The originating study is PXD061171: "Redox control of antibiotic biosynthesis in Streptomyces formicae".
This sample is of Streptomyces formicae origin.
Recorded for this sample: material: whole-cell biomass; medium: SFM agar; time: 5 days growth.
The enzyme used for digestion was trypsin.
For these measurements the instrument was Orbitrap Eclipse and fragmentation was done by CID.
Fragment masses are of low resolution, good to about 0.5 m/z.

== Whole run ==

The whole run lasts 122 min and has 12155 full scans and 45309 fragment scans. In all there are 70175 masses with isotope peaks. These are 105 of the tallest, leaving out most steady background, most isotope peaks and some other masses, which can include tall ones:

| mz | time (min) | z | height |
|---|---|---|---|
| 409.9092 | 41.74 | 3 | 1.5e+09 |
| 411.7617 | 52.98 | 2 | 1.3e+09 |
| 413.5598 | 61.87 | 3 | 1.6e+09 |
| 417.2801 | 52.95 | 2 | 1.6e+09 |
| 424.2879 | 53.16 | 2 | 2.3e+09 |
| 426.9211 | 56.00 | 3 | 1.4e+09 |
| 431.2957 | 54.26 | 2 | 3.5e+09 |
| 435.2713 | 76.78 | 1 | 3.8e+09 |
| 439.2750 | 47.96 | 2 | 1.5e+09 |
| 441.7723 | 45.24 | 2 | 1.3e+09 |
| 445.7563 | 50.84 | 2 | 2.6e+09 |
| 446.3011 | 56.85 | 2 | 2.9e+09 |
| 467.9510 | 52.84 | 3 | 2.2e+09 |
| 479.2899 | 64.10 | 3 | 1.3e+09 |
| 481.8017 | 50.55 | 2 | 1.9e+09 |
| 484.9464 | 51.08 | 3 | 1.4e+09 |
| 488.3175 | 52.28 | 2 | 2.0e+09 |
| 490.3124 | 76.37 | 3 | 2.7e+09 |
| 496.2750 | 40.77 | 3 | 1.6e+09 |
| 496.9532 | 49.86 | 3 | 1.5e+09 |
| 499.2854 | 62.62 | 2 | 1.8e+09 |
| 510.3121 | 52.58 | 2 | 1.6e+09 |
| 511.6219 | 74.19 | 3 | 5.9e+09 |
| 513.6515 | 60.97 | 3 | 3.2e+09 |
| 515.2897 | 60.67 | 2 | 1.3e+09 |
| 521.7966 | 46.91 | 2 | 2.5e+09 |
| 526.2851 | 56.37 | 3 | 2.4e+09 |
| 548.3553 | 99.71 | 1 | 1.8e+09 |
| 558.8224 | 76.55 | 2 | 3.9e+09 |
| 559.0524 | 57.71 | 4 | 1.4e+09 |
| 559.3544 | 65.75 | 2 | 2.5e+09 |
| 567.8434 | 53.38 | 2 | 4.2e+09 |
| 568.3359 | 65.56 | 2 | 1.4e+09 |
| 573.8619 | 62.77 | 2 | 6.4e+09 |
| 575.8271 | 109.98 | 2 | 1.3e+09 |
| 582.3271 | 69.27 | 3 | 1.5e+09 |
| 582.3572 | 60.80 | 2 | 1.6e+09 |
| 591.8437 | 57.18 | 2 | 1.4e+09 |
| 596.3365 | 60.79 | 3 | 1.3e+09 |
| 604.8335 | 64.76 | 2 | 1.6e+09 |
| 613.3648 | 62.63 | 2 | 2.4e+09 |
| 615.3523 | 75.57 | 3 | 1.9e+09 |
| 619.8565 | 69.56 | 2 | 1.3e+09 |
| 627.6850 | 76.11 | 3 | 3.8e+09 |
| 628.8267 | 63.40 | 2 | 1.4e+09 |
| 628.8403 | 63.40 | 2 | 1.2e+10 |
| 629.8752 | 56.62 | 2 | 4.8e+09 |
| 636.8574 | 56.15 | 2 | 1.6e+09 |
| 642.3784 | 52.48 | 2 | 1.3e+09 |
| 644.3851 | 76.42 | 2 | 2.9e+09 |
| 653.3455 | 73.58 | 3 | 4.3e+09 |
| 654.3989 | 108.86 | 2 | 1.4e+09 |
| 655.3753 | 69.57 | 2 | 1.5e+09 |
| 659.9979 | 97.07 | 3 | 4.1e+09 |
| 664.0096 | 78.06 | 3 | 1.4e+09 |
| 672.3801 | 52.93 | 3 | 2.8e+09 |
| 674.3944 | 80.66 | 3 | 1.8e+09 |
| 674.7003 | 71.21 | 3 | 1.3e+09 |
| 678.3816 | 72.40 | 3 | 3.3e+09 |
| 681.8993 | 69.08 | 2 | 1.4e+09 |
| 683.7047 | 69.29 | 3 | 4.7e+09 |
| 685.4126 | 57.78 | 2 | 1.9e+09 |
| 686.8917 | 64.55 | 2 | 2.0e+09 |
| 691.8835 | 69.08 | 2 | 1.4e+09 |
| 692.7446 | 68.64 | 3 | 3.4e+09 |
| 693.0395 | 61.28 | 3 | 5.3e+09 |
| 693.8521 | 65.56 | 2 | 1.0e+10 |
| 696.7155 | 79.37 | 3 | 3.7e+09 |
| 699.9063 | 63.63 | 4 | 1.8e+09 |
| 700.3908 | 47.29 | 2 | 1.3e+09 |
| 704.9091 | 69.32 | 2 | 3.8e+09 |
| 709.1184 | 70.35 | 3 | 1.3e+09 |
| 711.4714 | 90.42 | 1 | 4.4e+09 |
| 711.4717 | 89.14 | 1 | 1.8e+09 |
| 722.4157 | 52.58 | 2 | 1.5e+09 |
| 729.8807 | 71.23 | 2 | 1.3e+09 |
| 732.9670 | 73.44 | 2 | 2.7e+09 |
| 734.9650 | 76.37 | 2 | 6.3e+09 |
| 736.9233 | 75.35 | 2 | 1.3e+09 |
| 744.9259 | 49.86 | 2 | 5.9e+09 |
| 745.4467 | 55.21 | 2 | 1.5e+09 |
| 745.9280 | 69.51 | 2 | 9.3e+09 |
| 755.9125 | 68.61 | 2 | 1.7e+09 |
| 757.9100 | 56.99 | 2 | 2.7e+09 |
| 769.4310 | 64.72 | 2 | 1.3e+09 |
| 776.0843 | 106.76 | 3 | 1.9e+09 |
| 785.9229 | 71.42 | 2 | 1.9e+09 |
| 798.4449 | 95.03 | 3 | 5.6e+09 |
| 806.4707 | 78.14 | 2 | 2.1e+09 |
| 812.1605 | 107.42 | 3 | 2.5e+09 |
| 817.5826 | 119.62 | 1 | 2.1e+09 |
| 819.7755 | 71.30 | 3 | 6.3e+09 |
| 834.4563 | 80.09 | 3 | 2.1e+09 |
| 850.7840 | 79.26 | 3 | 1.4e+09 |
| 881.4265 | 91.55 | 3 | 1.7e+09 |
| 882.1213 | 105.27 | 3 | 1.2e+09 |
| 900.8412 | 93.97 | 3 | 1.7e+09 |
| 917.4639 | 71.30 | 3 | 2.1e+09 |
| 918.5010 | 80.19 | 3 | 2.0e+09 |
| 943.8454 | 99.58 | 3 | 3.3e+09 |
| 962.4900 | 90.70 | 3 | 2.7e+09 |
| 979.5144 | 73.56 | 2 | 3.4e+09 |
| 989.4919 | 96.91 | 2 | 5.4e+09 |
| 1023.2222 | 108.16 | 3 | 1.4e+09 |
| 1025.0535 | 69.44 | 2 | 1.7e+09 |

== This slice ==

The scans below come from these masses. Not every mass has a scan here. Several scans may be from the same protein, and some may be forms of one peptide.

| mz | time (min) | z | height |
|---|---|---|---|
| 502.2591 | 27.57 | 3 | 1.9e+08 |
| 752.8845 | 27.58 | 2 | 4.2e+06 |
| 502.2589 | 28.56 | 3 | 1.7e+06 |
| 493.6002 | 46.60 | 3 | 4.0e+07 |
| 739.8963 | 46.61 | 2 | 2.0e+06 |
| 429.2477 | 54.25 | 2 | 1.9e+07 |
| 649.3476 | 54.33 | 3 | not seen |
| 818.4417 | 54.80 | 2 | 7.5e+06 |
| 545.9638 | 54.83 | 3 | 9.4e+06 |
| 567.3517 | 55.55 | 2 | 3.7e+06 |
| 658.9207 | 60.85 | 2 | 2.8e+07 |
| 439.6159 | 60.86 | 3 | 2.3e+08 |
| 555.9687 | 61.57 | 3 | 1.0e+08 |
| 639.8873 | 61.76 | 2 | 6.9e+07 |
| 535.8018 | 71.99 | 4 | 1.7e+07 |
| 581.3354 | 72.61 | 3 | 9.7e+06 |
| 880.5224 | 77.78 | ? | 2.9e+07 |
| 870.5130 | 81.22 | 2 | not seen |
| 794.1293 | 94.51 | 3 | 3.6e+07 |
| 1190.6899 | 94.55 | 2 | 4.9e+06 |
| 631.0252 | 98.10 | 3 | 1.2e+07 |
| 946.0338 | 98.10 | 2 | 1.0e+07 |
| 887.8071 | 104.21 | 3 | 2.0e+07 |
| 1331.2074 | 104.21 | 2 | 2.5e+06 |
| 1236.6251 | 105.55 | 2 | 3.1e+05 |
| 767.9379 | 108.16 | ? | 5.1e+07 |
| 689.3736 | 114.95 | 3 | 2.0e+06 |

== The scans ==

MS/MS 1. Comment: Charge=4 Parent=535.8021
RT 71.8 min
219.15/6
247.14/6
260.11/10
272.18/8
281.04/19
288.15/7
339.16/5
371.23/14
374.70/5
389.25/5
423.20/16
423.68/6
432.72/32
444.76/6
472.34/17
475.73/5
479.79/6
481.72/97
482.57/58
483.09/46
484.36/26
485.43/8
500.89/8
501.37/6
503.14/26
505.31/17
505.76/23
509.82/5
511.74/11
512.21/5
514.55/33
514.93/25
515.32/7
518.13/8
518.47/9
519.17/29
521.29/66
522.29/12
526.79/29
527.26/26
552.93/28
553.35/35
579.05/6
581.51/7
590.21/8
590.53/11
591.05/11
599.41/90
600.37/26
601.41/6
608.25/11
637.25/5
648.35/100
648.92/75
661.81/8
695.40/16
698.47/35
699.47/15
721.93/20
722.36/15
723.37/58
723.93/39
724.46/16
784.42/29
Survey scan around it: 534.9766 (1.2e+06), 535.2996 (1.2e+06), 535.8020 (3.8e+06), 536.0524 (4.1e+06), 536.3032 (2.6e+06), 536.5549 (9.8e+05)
ID: [+304.2071]-TDSSPLRPHFVDLVPR (99%)
Source protein: Viral protein TPX (KY5_3329c, A0A291QA24)
Ion assignments:
272.18,y2
371.23,y3
484.36,y4
599.41,y5
698.47,y6
723.37,y12(2+)
521.29,b2
608.25,b3
695.40,b4
648.35,b9(2+)
432.72,b9(3+)
721.93,b10(2+)
481.72,b10(3+)
514.93,b11(3+)
553.35,b12(3+)
483.09,y12(3+) or y8-H2O(2+)
485.43,y4 isotope
522.29,b2 isotope
600.37,y5 isotope
699.47,y6 isotope

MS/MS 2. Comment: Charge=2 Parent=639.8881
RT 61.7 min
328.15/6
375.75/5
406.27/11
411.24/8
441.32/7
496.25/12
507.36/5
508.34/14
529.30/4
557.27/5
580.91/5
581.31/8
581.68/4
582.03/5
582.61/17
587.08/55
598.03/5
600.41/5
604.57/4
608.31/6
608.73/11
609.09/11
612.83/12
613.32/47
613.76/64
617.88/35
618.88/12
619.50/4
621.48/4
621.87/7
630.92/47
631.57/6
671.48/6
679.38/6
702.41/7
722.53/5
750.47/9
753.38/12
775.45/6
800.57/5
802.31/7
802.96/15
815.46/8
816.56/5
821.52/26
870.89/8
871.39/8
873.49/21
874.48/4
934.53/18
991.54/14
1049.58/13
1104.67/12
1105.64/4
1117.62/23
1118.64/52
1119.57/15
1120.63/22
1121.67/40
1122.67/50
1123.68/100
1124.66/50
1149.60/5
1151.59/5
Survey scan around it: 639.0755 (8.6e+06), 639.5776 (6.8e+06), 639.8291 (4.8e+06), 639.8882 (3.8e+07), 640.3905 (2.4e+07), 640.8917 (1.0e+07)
ID: [+304.2071]-TTTAAALGLR (99%)
Source protein: Arsenical pump-driving ATPase (KY5_4332c, A0A291QC27)
Ion assignments:
529.30,y5
600.41,y6
671.48,y7
873.49,y9
406.27,b1
507.36,b2
608.31,b3
679.38,b4
750.47,b5
821.52,b6
934.53,b7
991.54,b8
1104.67,b9
328.15,y3-NH3
441.32,y4-NH3
630.92,precursor-H2O(2+)
874.48,y9 isotope
1105.64,b9 isotope

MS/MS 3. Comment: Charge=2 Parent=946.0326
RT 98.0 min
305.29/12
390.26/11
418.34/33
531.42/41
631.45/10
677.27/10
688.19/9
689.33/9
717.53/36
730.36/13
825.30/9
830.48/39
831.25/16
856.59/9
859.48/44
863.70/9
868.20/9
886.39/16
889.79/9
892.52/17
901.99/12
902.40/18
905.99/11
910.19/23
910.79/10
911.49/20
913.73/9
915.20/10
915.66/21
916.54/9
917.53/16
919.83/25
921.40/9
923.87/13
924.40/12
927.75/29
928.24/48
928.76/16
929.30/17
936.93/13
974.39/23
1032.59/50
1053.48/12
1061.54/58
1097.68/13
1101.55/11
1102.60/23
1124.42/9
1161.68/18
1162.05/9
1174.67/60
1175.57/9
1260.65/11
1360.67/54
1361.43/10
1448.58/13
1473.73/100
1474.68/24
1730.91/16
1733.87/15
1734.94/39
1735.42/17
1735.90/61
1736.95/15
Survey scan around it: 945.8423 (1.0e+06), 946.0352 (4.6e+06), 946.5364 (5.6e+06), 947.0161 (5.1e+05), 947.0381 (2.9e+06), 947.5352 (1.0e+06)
ID: [+304.2071]-ILWISDEVQTGLGR (99%)
Source protein: alanine--glyoxylate transaminase (KY5_6702, A0A291QIU6)
Ion assignments:
631.45,y6
730.36,y7
859.48,y8
974.39,y9
1061.54,y10
1174.67,y11
1360.67,y12
1473.73,y13
418.34,b1
531.42,b2
717.53,b3
830.48,b4
917.53,b5
1032.59,b6
1161.68,b7
1260.65,b8
390.26,a1
936.93,precursor-H2O(2+)
1175.57,y11 isotope
1474.68,y13 isotope

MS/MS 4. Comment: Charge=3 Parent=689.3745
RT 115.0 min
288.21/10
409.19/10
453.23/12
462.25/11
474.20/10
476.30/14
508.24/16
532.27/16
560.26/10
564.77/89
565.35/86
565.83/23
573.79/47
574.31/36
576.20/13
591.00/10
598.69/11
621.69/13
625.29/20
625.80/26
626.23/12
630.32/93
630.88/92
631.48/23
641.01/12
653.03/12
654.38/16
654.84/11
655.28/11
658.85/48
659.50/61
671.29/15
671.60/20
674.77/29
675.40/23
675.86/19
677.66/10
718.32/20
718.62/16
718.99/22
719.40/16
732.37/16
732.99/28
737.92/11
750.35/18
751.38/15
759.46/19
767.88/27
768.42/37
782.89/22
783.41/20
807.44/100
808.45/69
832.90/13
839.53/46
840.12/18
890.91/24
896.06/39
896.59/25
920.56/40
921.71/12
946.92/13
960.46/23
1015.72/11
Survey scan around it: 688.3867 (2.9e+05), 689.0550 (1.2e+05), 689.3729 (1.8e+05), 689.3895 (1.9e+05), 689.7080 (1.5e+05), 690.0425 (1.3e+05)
ID: [+304.2071]-GADAVVESILGFAEDLR (99%)
Source protein: Putative N-acetyl-glucosamine kinase 2, ROK family (KY5_3680, A0A291QAW2)
Ion assignments:
288.21,y2
532.27,y4
750.35,y6
807.44,y7
920.56,y8
625.29,y11(2+)
674.77,y12(2+)
718.32,b5
573.79,b9(2+)
630.32,b10(2+)
658.85,b11(2+)
768.42,b13(2+)
564.77,b9-H2O(2+)
732.37,b12(2+) or y6-H2O
921.71,y8 isotope

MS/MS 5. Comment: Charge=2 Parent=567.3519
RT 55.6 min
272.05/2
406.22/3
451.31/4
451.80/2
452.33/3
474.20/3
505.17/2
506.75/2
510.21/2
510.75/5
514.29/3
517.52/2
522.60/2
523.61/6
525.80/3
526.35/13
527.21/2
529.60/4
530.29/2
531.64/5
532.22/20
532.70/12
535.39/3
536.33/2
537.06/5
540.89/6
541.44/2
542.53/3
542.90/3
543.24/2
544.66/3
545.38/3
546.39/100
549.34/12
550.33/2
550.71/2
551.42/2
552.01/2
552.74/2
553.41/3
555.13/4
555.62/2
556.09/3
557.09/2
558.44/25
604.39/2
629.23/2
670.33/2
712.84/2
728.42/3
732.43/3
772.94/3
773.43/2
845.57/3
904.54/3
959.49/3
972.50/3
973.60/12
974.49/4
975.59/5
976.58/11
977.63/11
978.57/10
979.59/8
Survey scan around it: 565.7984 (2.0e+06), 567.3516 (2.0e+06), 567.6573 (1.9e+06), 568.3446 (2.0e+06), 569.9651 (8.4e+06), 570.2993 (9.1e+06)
ID: [+304.2071]-TVVGAIGGR (90%)
Source protein: RNA-binding protein KhpA (khpA, A0A291QH37)
Ion assignments:
530.29,y6
629.23,y7
728.42,y8
406.22,b1
604.39,b3
732.43,b5
845.57,b6
959.49,b8
558.44,precursor-H2O(2+)

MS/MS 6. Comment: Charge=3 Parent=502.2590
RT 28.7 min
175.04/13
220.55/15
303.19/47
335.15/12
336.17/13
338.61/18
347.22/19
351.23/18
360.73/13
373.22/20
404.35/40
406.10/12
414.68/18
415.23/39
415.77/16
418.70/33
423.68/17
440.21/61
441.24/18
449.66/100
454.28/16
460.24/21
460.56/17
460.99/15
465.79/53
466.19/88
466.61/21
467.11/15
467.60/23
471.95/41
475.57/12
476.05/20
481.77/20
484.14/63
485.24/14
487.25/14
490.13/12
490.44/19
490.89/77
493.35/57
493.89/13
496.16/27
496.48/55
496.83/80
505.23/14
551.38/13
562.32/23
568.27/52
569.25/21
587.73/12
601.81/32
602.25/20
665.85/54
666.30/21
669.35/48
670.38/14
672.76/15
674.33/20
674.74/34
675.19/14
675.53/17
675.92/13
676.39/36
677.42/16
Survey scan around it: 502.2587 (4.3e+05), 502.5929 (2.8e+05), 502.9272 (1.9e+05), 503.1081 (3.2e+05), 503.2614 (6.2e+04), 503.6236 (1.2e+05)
ID: [+304.2071]-VTGNC[+57.0215]TQHQR (99%)
Source protein: Small ribosomal subunit protein bS18 (rpsR, A0A291QC60)
Ion assignments:
175.04,y1
303.19,y2
440.21,y3
568.27,y4
669.35,y5
335.15,y5(2+)
415.23,y6(2+)
551.38,y9(2+)
404.35,b1
562.32,b3
676.39,b4
418.70,b5(2+)
601.81,b8(2+)
665.85,b9(2+)
496.48,precursor-H2O(3+)
441.24,y3 isotope
569.25,y4 isotope
670.38,y5 isotope
677.42,b4 isotope

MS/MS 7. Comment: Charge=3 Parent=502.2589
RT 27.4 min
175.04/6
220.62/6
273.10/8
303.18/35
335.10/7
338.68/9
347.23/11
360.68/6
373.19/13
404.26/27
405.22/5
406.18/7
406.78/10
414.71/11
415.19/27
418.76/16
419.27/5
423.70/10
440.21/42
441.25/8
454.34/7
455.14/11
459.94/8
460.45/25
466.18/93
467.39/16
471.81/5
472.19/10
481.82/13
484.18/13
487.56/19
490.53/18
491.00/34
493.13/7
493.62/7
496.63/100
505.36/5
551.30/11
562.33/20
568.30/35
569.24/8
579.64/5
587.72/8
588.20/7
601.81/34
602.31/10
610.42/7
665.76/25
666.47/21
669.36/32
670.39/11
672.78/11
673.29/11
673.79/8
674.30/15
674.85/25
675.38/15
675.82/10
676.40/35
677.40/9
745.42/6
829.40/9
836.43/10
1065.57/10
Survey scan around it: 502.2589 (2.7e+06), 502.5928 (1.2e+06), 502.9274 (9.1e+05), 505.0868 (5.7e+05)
The same precursor as scan 6. Shared peaks include scan 6's b9(2+), y1, y2, y3, y4, y5, y5(2+) and y6(2+).
ID: [+304.2071]-VTGNC[+57.0215]TQHQR (99%)
Source protein: Small ribosomal subunit protein bS18 (rpsR, A0A291QC60)
Ion assignments:
175.04,y1
303.18,y2
440.21,y3
220.62,y3(2+)
568.30,y4
669.36,y5
335.10,y5(2+)
829.40,y6
415.19,y6(2+)
472.19,y7(2+)
404.26,b1
505.36,b2
562.33,b3
676.40,b4
836.43,b5
418.76,b5(2+)
1065.57,b7
601.81,b8(2+)
665.76,b9(2+)
406.18,y6-H2O(2+)
460.45,b6-H2O(2+)
551.30,y9(2+) or y4-NH3
496.63,precursor-H2O(3+)
405.22,b1 isotope
441.25,y3 isotope
569.24,y4 isotope
670.39,y5 isotope
677.40,b4 isotope

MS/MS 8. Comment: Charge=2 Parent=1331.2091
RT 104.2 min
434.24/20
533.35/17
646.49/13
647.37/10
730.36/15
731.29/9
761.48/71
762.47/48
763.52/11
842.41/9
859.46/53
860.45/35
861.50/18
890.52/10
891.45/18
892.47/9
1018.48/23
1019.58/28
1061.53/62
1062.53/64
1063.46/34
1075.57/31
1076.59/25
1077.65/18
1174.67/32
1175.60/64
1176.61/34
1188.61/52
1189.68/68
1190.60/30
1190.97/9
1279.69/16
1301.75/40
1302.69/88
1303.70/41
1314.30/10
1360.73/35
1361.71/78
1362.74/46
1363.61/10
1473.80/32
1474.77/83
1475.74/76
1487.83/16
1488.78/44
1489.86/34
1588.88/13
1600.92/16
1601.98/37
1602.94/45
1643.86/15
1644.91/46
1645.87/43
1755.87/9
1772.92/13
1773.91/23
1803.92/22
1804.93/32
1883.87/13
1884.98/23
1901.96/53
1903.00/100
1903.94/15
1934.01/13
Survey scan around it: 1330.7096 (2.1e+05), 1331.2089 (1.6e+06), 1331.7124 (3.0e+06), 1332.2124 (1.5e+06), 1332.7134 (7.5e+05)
Against scan 3, the neutral mass is about 770.35 Da heavier. The peaks in common include scan 3's y7, y8, y10, y11, y12 and y13. Moved by the same mass: that scan's b1 to 1188.61 (b8 here), b2 to 1301.75 (b9 here), b3 to 1487.83 (b10 here), b4 to 1600.92 (b11 here).
ID: [+304.2071]-EVLDEQGILWISDEVQTGLGR (99%)
Source protein: alanine--glyoxylate transaminase (KY5_6702, A0A291QIU6)
Ion assignments:
730.36,y7
859.46,y8
1061.53,y10
1174.67,y11
1360.73,y12
1473.80,y13
1643.86,y15
434.24,b1
533.35,b2
646.49,b3
761.48,b4
890.52,b5
1018.48,b6
1075.57,b7
1188.61,b8
1301.75,b9
1487.83,b10
1600.92,b11
842.41,y8-NH3
1883.87,y17-NH3
731.29,y7 isotope
860.45,y8 isotope
1076.59,b7 isotope

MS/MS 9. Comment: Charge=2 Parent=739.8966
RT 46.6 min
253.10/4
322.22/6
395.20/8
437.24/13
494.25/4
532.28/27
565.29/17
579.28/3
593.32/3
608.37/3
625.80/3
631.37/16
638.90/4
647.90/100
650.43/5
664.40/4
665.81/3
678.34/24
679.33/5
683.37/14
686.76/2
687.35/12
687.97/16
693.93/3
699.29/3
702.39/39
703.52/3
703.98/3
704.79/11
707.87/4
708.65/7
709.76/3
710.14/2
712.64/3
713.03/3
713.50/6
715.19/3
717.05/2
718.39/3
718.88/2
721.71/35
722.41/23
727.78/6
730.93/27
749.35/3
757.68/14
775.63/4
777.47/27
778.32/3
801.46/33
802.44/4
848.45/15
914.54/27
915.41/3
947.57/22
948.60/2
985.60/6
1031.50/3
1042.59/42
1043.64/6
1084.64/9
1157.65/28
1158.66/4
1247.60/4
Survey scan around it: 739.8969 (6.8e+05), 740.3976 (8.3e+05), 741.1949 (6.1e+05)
ID: LAHDGALVAVHYGR (99%)
Source protein: 3-oxoacyl-[acyl-carrier protein] reductase (KY5_7357c, A0A291QLQ4)
Ion assignments:
395.20,y3
532.28,y4
631.37,y5
702.39,y6
801.46,y7
914.54,y8
985.60,y9
1042.59,y10
1157.65,y11
579.28,y11(2+)
647.90,y12(2+)
683.37,y13(2+)
322.22,b3
437.24,b4
494.25,b5
565.29,b6
678.34,b7
777.47,b8
848.45,b9
947.57,b10
1084.64,b11
1247.60,b12
650.43,a7
730.93,precursor-H2O(2+)
679.33,b7 isotope
703.52,y6 isotope
778.32,b8 isotope
802.44,y7 isotope
915.41,y8 isotope
948.60,b10 isotope
1043.64,y10 isotope
1158.66,y11 isotope

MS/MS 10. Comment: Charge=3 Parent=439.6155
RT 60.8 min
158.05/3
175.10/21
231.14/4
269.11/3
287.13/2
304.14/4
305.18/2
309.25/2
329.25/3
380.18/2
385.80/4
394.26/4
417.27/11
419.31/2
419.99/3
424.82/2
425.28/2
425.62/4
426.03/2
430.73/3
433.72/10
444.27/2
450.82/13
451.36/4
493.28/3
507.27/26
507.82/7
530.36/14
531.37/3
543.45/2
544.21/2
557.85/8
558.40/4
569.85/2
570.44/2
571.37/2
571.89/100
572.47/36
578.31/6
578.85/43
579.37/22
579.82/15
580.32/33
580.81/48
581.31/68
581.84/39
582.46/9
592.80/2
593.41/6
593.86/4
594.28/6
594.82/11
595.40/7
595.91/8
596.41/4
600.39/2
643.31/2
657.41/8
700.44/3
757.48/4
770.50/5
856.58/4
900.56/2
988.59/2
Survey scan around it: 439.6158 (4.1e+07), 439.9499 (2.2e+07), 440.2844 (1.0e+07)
ID: [+304.2071]-RVGGLLIER (99%)
Source protein: alanine--glyoxylate transaminase (KY5_6702, A0A291QIU6)
Ion assignments:
175.10,y1
304.14,y2
417.27,y3
530.36,y4
643.31,y5
700.44,y6
757.48,y7
856.58,y8
394.26,b5(2+)
900.56,b6
450.82,b6(2+)
507.27,b7(2+)
571.89,b8(2+)
287.13,y2-NH3
543.45,b2-NH3
657.41,b4-NH3
433.72,precursor-H2O(3+)
531.37,y4 isotope

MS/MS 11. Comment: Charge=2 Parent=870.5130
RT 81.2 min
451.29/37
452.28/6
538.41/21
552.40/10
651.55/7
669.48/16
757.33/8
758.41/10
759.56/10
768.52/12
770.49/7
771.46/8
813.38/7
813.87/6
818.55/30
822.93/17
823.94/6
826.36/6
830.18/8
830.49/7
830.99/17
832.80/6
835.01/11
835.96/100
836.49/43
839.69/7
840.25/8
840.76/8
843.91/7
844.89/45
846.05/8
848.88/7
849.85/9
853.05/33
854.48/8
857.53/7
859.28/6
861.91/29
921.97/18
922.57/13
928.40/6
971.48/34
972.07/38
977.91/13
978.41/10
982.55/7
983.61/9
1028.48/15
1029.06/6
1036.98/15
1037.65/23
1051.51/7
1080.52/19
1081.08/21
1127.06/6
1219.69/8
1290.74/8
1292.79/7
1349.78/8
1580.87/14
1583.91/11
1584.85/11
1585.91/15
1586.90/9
ID: [+304.2071]-SGPPDVLTFAK[+304.2071] (90%)
Source protein: alanine--glyoxylate transaminase (KY5_6702, A0A291QIU6)
Ion assignments:
451.29,y1
669.48,y3
770.49,y4
982.55,y6
758.41,b5
857.53,b6
651.55,y3-H2O
452.28,y1 isotope

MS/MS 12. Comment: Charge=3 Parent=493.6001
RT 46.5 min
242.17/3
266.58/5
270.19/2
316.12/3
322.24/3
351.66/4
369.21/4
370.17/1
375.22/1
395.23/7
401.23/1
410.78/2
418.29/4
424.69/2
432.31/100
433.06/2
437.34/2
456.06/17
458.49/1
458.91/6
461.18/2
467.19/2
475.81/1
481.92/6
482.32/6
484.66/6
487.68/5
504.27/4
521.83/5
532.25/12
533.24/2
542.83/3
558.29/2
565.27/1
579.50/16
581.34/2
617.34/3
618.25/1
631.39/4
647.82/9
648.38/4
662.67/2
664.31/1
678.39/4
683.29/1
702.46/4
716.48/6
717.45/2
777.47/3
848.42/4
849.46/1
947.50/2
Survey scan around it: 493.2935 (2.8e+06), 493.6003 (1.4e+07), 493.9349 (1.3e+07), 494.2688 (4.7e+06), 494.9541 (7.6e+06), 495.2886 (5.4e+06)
The same neutral mass as scan 9, at another charge and at about the same time. The peaks in common include that scan's b8, b9, y3, y4, y5, y6, y11(2+) and y12(2+).
ID: LAHDGALVAVHYGR (99%)
Source protein: 3-oxoacyl-[acyl-carrier protein] reductase (KY5_7357c, A0A291QLQ4)
Ion assignments:
395.23,y3
532.25,y4
631.39,y5
702.46,y6
521.83,y10(2+)
579.50,y11(2+)
647.82,y12(2+)
432.31,y12(3+)
456.06,y13(3+)
322.24,b3
437.34,b4
565.27,b6
678.39,b7
777.47,b8
848.42,b9
424.69,b9(2+)
542.83,b11(2+)
533.24,y4 isotope
849.46,b9 isotope

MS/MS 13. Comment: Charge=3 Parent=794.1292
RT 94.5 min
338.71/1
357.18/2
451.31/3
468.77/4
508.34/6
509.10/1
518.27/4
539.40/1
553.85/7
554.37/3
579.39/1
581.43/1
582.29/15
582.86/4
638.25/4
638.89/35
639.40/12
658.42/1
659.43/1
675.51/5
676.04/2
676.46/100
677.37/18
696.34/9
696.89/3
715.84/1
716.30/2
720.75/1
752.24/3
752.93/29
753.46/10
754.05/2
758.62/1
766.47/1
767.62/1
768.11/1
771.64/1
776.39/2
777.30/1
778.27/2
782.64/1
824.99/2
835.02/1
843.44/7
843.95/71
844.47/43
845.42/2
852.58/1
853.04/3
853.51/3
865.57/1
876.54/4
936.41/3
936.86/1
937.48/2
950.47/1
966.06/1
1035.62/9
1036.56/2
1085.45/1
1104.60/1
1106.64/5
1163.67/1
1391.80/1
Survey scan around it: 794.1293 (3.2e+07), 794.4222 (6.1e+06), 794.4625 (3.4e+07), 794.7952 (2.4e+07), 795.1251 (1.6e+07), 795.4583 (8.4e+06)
ID: [+304.2071]-FGEQVAVAGIDLSLPAGK[+304.2071] (99%)
Source protein: Methionine ABC transporter ATP-binding protein (KY5_3561, A0A291QA56)
Ion assignments:
451.31,y1
508.34,y2
676.46,y4
876.54,y6
638.25,b3
468.77,b6(2+)
1035.62,b7
518.27,b7(2+)
1106.64,b8
553.85,b8(2+)
1163.67,b9
582.29,b9(2+)
638.89,b10(2+)
696.34,b11(2+)
752.93,b12(2+)
853.04,b14(2+)
843.95,b14-H2O(2+)
677.37,y4 isotope
1036.56,b7 isotope

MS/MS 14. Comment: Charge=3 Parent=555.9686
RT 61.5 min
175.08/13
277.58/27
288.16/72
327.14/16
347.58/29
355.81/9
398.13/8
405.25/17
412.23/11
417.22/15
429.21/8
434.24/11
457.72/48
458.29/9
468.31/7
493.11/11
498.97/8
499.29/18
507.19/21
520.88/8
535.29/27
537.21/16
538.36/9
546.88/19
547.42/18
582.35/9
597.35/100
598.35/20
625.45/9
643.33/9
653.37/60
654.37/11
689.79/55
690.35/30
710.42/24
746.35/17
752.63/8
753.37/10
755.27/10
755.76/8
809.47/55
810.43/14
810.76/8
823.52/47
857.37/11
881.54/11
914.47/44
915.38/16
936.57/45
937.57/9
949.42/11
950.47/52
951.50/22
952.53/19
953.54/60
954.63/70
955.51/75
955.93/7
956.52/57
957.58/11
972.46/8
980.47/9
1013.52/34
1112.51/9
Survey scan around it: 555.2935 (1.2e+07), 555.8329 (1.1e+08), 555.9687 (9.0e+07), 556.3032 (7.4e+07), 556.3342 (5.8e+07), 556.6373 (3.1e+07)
ID: [+304.2071]-EYPYGVVHEIR (99%)
Source protein: Viral protein TPX (KY5_3329c, A0A291QA24)
Ion assignments:
175.08,y1
288.16,y2
417.22,y3
653.37,y5
327.14,y5(2+)
752.63,y6
809.47,y7
405.25,y7(2+)
972.46,y8
535.29,y9(2+)
434.24,b1
597.35,b2
857.37,b4
429.21,b4(2+)
914.47,b5
457.72,b5(2+)
1013.52,b6
507.19,b6(2+)
1112.51,b7
625.45,b8(2+)
689.79,b9(2+)
746.35,b10(2+)
598.35,b2 isotope
654.37,y5 isotope
810.43,y7 isotope
915.38,b5 isotope

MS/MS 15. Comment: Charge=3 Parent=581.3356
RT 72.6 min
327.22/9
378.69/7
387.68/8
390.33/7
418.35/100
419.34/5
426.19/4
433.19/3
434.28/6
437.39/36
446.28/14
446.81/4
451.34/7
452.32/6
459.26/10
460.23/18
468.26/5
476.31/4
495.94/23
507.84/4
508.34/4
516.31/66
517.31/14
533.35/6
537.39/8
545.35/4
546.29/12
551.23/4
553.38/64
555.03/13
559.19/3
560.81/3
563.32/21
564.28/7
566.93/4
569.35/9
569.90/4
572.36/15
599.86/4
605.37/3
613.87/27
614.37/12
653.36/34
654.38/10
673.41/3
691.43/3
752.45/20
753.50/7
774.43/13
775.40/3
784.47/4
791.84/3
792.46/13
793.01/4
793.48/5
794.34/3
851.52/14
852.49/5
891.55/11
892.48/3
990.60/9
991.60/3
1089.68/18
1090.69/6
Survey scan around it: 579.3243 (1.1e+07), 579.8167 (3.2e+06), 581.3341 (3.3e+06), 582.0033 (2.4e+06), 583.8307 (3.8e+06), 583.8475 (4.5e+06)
ID: [+304.2071]-LDASTVVVHPPFR (99%)
Source protein: Sugar phosphate isomerase/epimerase (KY5_4514, A0A291QD33)
Ion assignments:
516.31,y4
653.36,y5
327.22,y5(2+)
752.45,y6
851.52,y7
426.19,y7(2+)
569.90,y10(2+)
418.35,b1
533.35,b2
691.43,b4
792.46,b5
891.55,b6
446.28,b6(2+)
990.60,b7
495.94,b7(2+)
1089.68,b8
545.35,b8(2+)
613.87,b9(2+)
784.47,b12(2+)
673.41,b4-H2O
774.43,b5-H2O
437.39,b6-H2O(2+)
390.33,a1
517.31,y4 isotope
654.38,y5 isotope
753.50,y6 isotope
775.40,b5-H2O isotope
852.49,y7 isotope
892.48,b6 isotope
991.60,b7 isotope
1090.69,b8 isotope

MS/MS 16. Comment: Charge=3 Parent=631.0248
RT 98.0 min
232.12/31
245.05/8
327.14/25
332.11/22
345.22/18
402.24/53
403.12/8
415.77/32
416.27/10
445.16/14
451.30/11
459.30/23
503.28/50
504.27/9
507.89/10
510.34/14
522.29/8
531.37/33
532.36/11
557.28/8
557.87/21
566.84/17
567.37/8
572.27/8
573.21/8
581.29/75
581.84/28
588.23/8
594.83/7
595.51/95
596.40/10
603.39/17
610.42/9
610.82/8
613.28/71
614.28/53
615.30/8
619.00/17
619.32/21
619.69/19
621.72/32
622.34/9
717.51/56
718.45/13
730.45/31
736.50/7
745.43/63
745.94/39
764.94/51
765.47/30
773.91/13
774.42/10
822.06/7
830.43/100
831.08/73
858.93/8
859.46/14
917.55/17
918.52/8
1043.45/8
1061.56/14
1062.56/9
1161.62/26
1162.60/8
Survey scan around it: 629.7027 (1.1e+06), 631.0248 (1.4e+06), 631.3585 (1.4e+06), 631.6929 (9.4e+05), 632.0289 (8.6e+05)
The same neutral mass as scan 3, at another charge and at about the same time. Shared peaks include scan 3's b3, b5, b7, y7, y8 and y10.
ID: [+304.2071]-ILWISDEVQTGLGR (99%)
Source protein: alanine--glyoxylate transaminase (KY5_6702, A0A291QIU6)
Ion assignments:
232.12,y2
345.22,y3
402.24,y4
503.28,y5
730.45,y7
859.46,y8
1061.56,y10
588.23,y11(2+)
717.51,b3
917.55,b5
459.30,b5(2+)
1161.62,b7
581.29,b7(2+)
745.43,b10(2+)
773.91,b11(2+)
830.43,b12(2+)
858.93,b13(2+)
327.14,y3-H2O
1043.45,y10-H2O
522.29,y10-H2O(2+)
572.27,b7-H2O(2+)
736.50,b10-H2O(2+)
764.94,b11-H2O(2+)
531.37,b2 or y10(2+)
403.12,y4 isotope
504.27,y5 isotope
718.45,b3 isotope
918.52,b5 isotope
1062.56,y10 isotope
1162.60,b7 isotope

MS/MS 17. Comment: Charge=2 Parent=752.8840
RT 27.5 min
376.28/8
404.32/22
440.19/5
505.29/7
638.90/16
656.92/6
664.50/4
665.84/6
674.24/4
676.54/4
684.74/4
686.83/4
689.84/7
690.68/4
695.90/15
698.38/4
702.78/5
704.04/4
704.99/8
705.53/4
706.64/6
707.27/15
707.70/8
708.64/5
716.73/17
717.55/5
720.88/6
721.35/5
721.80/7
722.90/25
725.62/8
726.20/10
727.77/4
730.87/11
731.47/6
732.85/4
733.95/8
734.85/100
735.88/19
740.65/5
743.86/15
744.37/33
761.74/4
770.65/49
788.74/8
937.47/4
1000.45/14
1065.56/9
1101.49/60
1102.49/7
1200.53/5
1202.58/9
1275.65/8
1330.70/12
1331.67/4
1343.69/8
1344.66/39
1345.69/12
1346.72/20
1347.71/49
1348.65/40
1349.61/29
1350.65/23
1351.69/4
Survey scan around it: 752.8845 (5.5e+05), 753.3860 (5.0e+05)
Same neutral mass as scan 7, in a different charge state and at about the same time. Recurring here: scan 7's b1, b2, b4, b7 and y3.
ID: [+304.2071]-VTGNC[+57.0215]TQHQR (99%)
Source protein: Small ribosomal subunit protein bS18 (rpsR, A0A291QC60)
Ion assignments:
440.19,y3
1000.45,y8
1101.49,y9
404.32,b1
505.29,b2
676.54,b4
937.47,b6
1065.56,b7
1202.58,b8
1330.70,b9
376.28,a1
744.37,precursor-H2O(2+)
1102.49,y9 isotope
1331.67,b9 isotope

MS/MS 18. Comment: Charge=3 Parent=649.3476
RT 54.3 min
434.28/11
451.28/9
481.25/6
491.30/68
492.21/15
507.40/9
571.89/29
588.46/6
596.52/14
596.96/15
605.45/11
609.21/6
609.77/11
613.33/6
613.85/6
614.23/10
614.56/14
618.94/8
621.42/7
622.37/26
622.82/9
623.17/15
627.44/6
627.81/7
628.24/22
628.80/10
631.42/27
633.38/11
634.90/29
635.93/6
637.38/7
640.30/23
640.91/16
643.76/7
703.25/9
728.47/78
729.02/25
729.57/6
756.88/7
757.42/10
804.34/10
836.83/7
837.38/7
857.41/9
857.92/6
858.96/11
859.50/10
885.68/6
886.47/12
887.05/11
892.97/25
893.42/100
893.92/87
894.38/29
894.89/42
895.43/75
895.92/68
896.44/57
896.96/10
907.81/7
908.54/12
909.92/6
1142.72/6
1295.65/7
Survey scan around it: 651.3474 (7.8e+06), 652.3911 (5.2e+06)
ID: [+304.2071]-EK[+304.2071]FETPDGC[+57.0215]VR (99%)
Source protein: Oxidoreductase (KY5_0855c, A0A291Q2X6)
Ion assignments:
491.30,y4
703.25,y6
804.34,y7
507.40,b3(2+)
1142.72,b4
571.89,b4(2+)
622.37,b5(2+)
728.47,b7(2+)
836.83,b9(2+)
886.47,b10(2+)
613.33,b5-H2O(2+)
434.28,y3 or b1
492.21,y4 isotope

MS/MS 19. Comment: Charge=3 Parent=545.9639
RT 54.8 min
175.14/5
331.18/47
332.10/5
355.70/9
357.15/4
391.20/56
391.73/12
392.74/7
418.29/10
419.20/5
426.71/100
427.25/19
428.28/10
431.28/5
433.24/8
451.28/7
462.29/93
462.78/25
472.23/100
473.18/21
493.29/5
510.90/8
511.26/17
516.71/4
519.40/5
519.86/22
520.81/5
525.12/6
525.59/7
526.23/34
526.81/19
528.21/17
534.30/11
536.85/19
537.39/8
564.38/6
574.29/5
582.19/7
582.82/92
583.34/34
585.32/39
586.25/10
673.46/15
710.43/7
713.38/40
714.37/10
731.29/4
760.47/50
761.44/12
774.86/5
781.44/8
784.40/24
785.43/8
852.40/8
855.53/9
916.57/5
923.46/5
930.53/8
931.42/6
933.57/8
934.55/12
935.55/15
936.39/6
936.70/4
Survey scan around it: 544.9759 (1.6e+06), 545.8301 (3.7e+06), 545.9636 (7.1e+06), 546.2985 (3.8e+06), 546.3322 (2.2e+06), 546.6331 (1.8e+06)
ID: [+304.2071]-GAYNAAAQLPAER (99%)
Source protein: threonine ammonia-lyase (KY5_0977, A0A291Q3D2)
Ion assignments:
175.14,y1
472.23,y4
585.32,y5
713.38,y6
784.40,y7
855.53,y8
433.24,b2
710.43,b4
781.44,b5
391.20,b5(2+)
852.40,b6
426.71,b6(2+)
923.46,b7
462.29,b7(2+)
526.23,b8(2+)
582.82,b9(2+)
731.29,b12(2+)
473.18,y4 isotope
586.25,y5 isotope
714.37,y6 isotope
785.43,y7 isotope

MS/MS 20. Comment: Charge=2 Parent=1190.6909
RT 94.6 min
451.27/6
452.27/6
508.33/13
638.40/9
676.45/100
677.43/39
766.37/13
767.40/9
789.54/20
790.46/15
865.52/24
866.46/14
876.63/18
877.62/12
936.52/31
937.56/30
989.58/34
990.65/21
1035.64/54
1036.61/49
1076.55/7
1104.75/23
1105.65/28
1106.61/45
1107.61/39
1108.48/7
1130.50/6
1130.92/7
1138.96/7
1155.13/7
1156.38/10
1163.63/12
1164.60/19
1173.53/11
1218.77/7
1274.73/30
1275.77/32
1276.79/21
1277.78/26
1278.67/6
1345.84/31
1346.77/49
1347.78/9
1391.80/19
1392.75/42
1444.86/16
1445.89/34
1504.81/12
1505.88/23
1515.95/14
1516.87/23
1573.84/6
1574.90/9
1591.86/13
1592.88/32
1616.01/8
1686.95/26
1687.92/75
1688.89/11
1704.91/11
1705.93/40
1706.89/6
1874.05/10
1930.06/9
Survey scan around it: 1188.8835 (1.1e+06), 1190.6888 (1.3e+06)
The same neutral mass as scan 13, at another charge and at about the same time. Recurring here: scan 13's b3, b7, b8, b9, y1, y2, y4 and y6.
ID: [+304.2071]-FGEQVAVAGIDLSLPAGK[+304.2071] (99%)
Source protein: Methionine ABC transporter ATP-binding protein (KY5_3561, A0A291QA56)
Ion assignments:
451.27,y1
508.33,y2
676.45,y4
789.54,y5
876.63,y6
989.58,y7
1104.75,y8
1274.73,y10
1345.84,y11
1444.86,y12
1515.95,y13
452.27,b1
638.40,b3
766.37,b4
865.52,b5
936.52,b6
1035.64,b7
1106.61,b8
1163.63,b9
1391.80,b11
1504.81,b12
1591.86,b13
1704.91,b14
1930.06,b17
1573.84,b13-H2O
1574.90,b13-NH3
1686.95,b14-H2O
1687.92,b14-NH3
677.43,y4 isotope
866.46,b5 isotope
877.62,y6 isotope
990.65,y7 isotope
1107.61,b8 isotope
1688.89,b14-NH3 isotope

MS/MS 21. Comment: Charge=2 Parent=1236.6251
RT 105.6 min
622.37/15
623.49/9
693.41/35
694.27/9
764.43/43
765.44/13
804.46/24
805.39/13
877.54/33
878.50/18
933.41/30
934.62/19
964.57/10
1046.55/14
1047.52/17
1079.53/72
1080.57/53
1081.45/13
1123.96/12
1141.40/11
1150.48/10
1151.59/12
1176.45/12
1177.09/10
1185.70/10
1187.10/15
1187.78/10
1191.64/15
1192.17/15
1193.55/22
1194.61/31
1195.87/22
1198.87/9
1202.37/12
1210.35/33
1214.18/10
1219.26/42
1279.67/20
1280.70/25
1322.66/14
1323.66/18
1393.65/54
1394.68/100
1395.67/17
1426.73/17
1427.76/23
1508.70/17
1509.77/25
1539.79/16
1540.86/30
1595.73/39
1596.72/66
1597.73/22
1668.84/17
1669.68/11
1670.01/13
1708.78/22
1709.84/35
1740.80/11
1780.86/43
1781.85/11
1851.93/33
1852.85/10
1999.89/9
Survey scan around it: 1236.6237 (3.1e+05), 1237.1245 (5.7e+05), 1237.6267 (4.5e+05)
ID: [+304.2071]-GPYAALSDAEFIEAC[+57.0215]VADLR (99%)
Source protein: alanine--glyoxylate transaminase (KY5_6702, A0A291QIU6)
Ion assignments:
804.46,y7
933.41,y8
1046.55,y9
1193.55,y10
1322.66,y11
1393.65,y12
1508.70,y13
1595.73,y14
1708.78,y15
622.37,b3
693.41,b4
764.43,b5
877.54,b6
964.57,b7
1079.53,b8
1150.48,b9
1279.67,b10
1426.73,b11
1539.79,b12
1668.84,b13
694.27,b4 isotope
765.44,b5 isotope
805.39,y7 isotope
878.50,b6 isotope
1080.57,b8 isotope
1669.68,b13 isotope

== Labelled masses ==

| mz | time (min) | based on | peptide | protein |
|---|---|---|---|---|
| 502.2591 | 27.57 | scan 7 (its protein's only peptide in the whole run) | [+304.2071]-VTGNC[+57.0215]TQHQR | rpsR (rests on one peptide) |
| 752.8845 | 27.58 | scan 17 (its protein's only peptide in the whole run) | [+304.2071]-VTGNC[+57.0215]TQHQR | rpsR (rests on one peptide) |
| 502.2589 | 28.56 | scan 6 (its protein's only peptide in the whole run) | [+304.2071]-VTGNC[+57.0215]TQHQR | rpsR (rests on one peptide) |
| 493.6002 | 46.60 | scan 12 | LAHDGALVAVHYGR | 3-oxoacyl-[acyl-carrier protein] reductase (A0A291QLQ4) |
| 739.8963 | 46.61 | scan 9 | LAHDGALVAVHYGR | 3-oxoacyl-[acyl-carrier protein] reductase (A0A291QLQ4) |
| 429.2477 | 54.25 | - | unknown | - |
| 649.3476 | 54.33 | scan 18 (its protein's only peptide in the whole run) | [+304.2071]-EK[+304.2071]FETPDGC[+57.0215]VR | Oxidoreductase (A0A291Q2X6) (rests on one peptide) |
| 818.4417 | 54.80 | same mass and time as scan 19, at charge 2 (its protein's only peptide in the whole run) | [+304.2071]-GAYNAAAQLPAER | threonine ammonia-lyase (A0A291Q3D2) (rests on one peptide) |
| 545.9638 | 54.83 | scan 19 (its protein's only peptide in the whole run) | [+304.2071]-GAYNAAAQLPAER | threonine ammonia-lyase (A0A291Q3D2) (rests on one peptide) |
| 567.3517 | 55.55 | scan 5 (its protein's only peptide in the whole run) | [+304.2071]-TVVGAIGGR | khpA (rests on one peptide) |
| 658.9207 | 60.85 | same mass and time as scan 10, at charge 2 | [+304.2071]-RVGGLLIER | alanine--glyoxylate transaminase (A0A291QIU6) |
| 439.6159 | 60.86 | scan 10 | [+304.2071]-RVGGLLIER | alanine--glyoxylate transaminase (A0A291QIU6) |
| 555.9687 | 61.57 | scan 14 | [+304.2071]-EYPYGVVHEIR | Viral protein TPX (A0A291QA24) |
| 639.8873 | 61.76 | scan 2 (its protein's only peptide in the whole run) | [+304.2071]-TTTAAALGLR | Arsenical pump-driving ATPase (A0A291QC27) (rests on one peptide) |
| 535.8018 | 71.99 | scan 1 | [+304.2071]-TDSSPLRPHFVDLVPR | Viral protein TPX (A0A291QA24) |
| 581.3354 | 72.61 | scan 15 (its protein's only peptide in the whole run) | [+304.2071]-LDASTVVVHPPFR | Sugar phosphate isomerase/epimerase (A0A291QD33) (rests on one peptide) |
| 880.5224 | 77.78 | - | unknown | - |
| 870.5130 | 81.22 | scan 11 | [+304.2071]-SGPPDVLTFAK[+304.2071] | alanine--glyoxylate transaminase (A0A291QIU6) |
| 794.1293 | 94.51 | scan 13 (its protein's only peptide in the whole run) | [+304.2071]-FGEQVAVAGIDLSLPAGK[+304.2071] | Methionine ABC transporter ATP-binding protein (A0A291QA56) (rests on one peptide) |
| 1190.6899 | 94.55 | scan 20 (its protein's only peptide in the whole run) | [+304.2071]-FGEQVAVAGIDLSLPAGK[+304.2071] | Methionine ABC transporter ATP-binding protein (A0A291QA56) (rests on one peptide) |
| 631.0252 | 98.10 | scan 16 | [+304.2071]-ILWISDEVQTGLGR | alanine--glyoxylate transaminase (A0A291QIU6) |
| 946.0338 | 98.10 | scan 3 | [+304.2071]-ILWISDEVQTGLGR | alanine--glyoxylate transaminase (A0A291QIU6) |
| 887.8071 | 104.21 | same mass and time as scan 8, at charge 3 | [+304.2071]-EVLDEQGILWISDEVQTGLGR | alanine--glyoxylate transaminase (A0A291QIU6) |
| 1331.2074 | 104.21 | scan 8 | [+304.2071]-EVLDEQGILWISDEVQTGLGR | alanine--glyoxylate transaminase (A0A291QIU6) |
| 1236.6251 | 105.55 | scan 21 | [+304.2071]-GPYAALSDAEFIEAC[+57.0215]VADLR | alanine--glyoxylate transaminase (A0A291QIU6) |
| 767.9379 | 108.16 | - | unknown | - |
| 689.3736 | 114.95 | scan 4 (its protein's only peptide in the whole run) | [+304.2071]-GADAVVESILGFAEDLR | Putative N-acetyl-glucosamine kinase 2, ROK family (A0A291QAW2) (rests on one peptide) |

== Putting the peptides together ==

- Scans 1 and 14: 2 peptides of Viral protein TPX (KY5_3329c, A0A291QA24). These scans cover residues 261-271 and 509-524 of its 977 residues.
- Scans 3, 8, 10, 11, 16 and 21: 5 peptides of alanine--glyoxylate transaminase (KY5_6702, A0A291QIU6). These scans cover residues 172-191, 228-248, 262-272 and 329-337 of its 429 residues.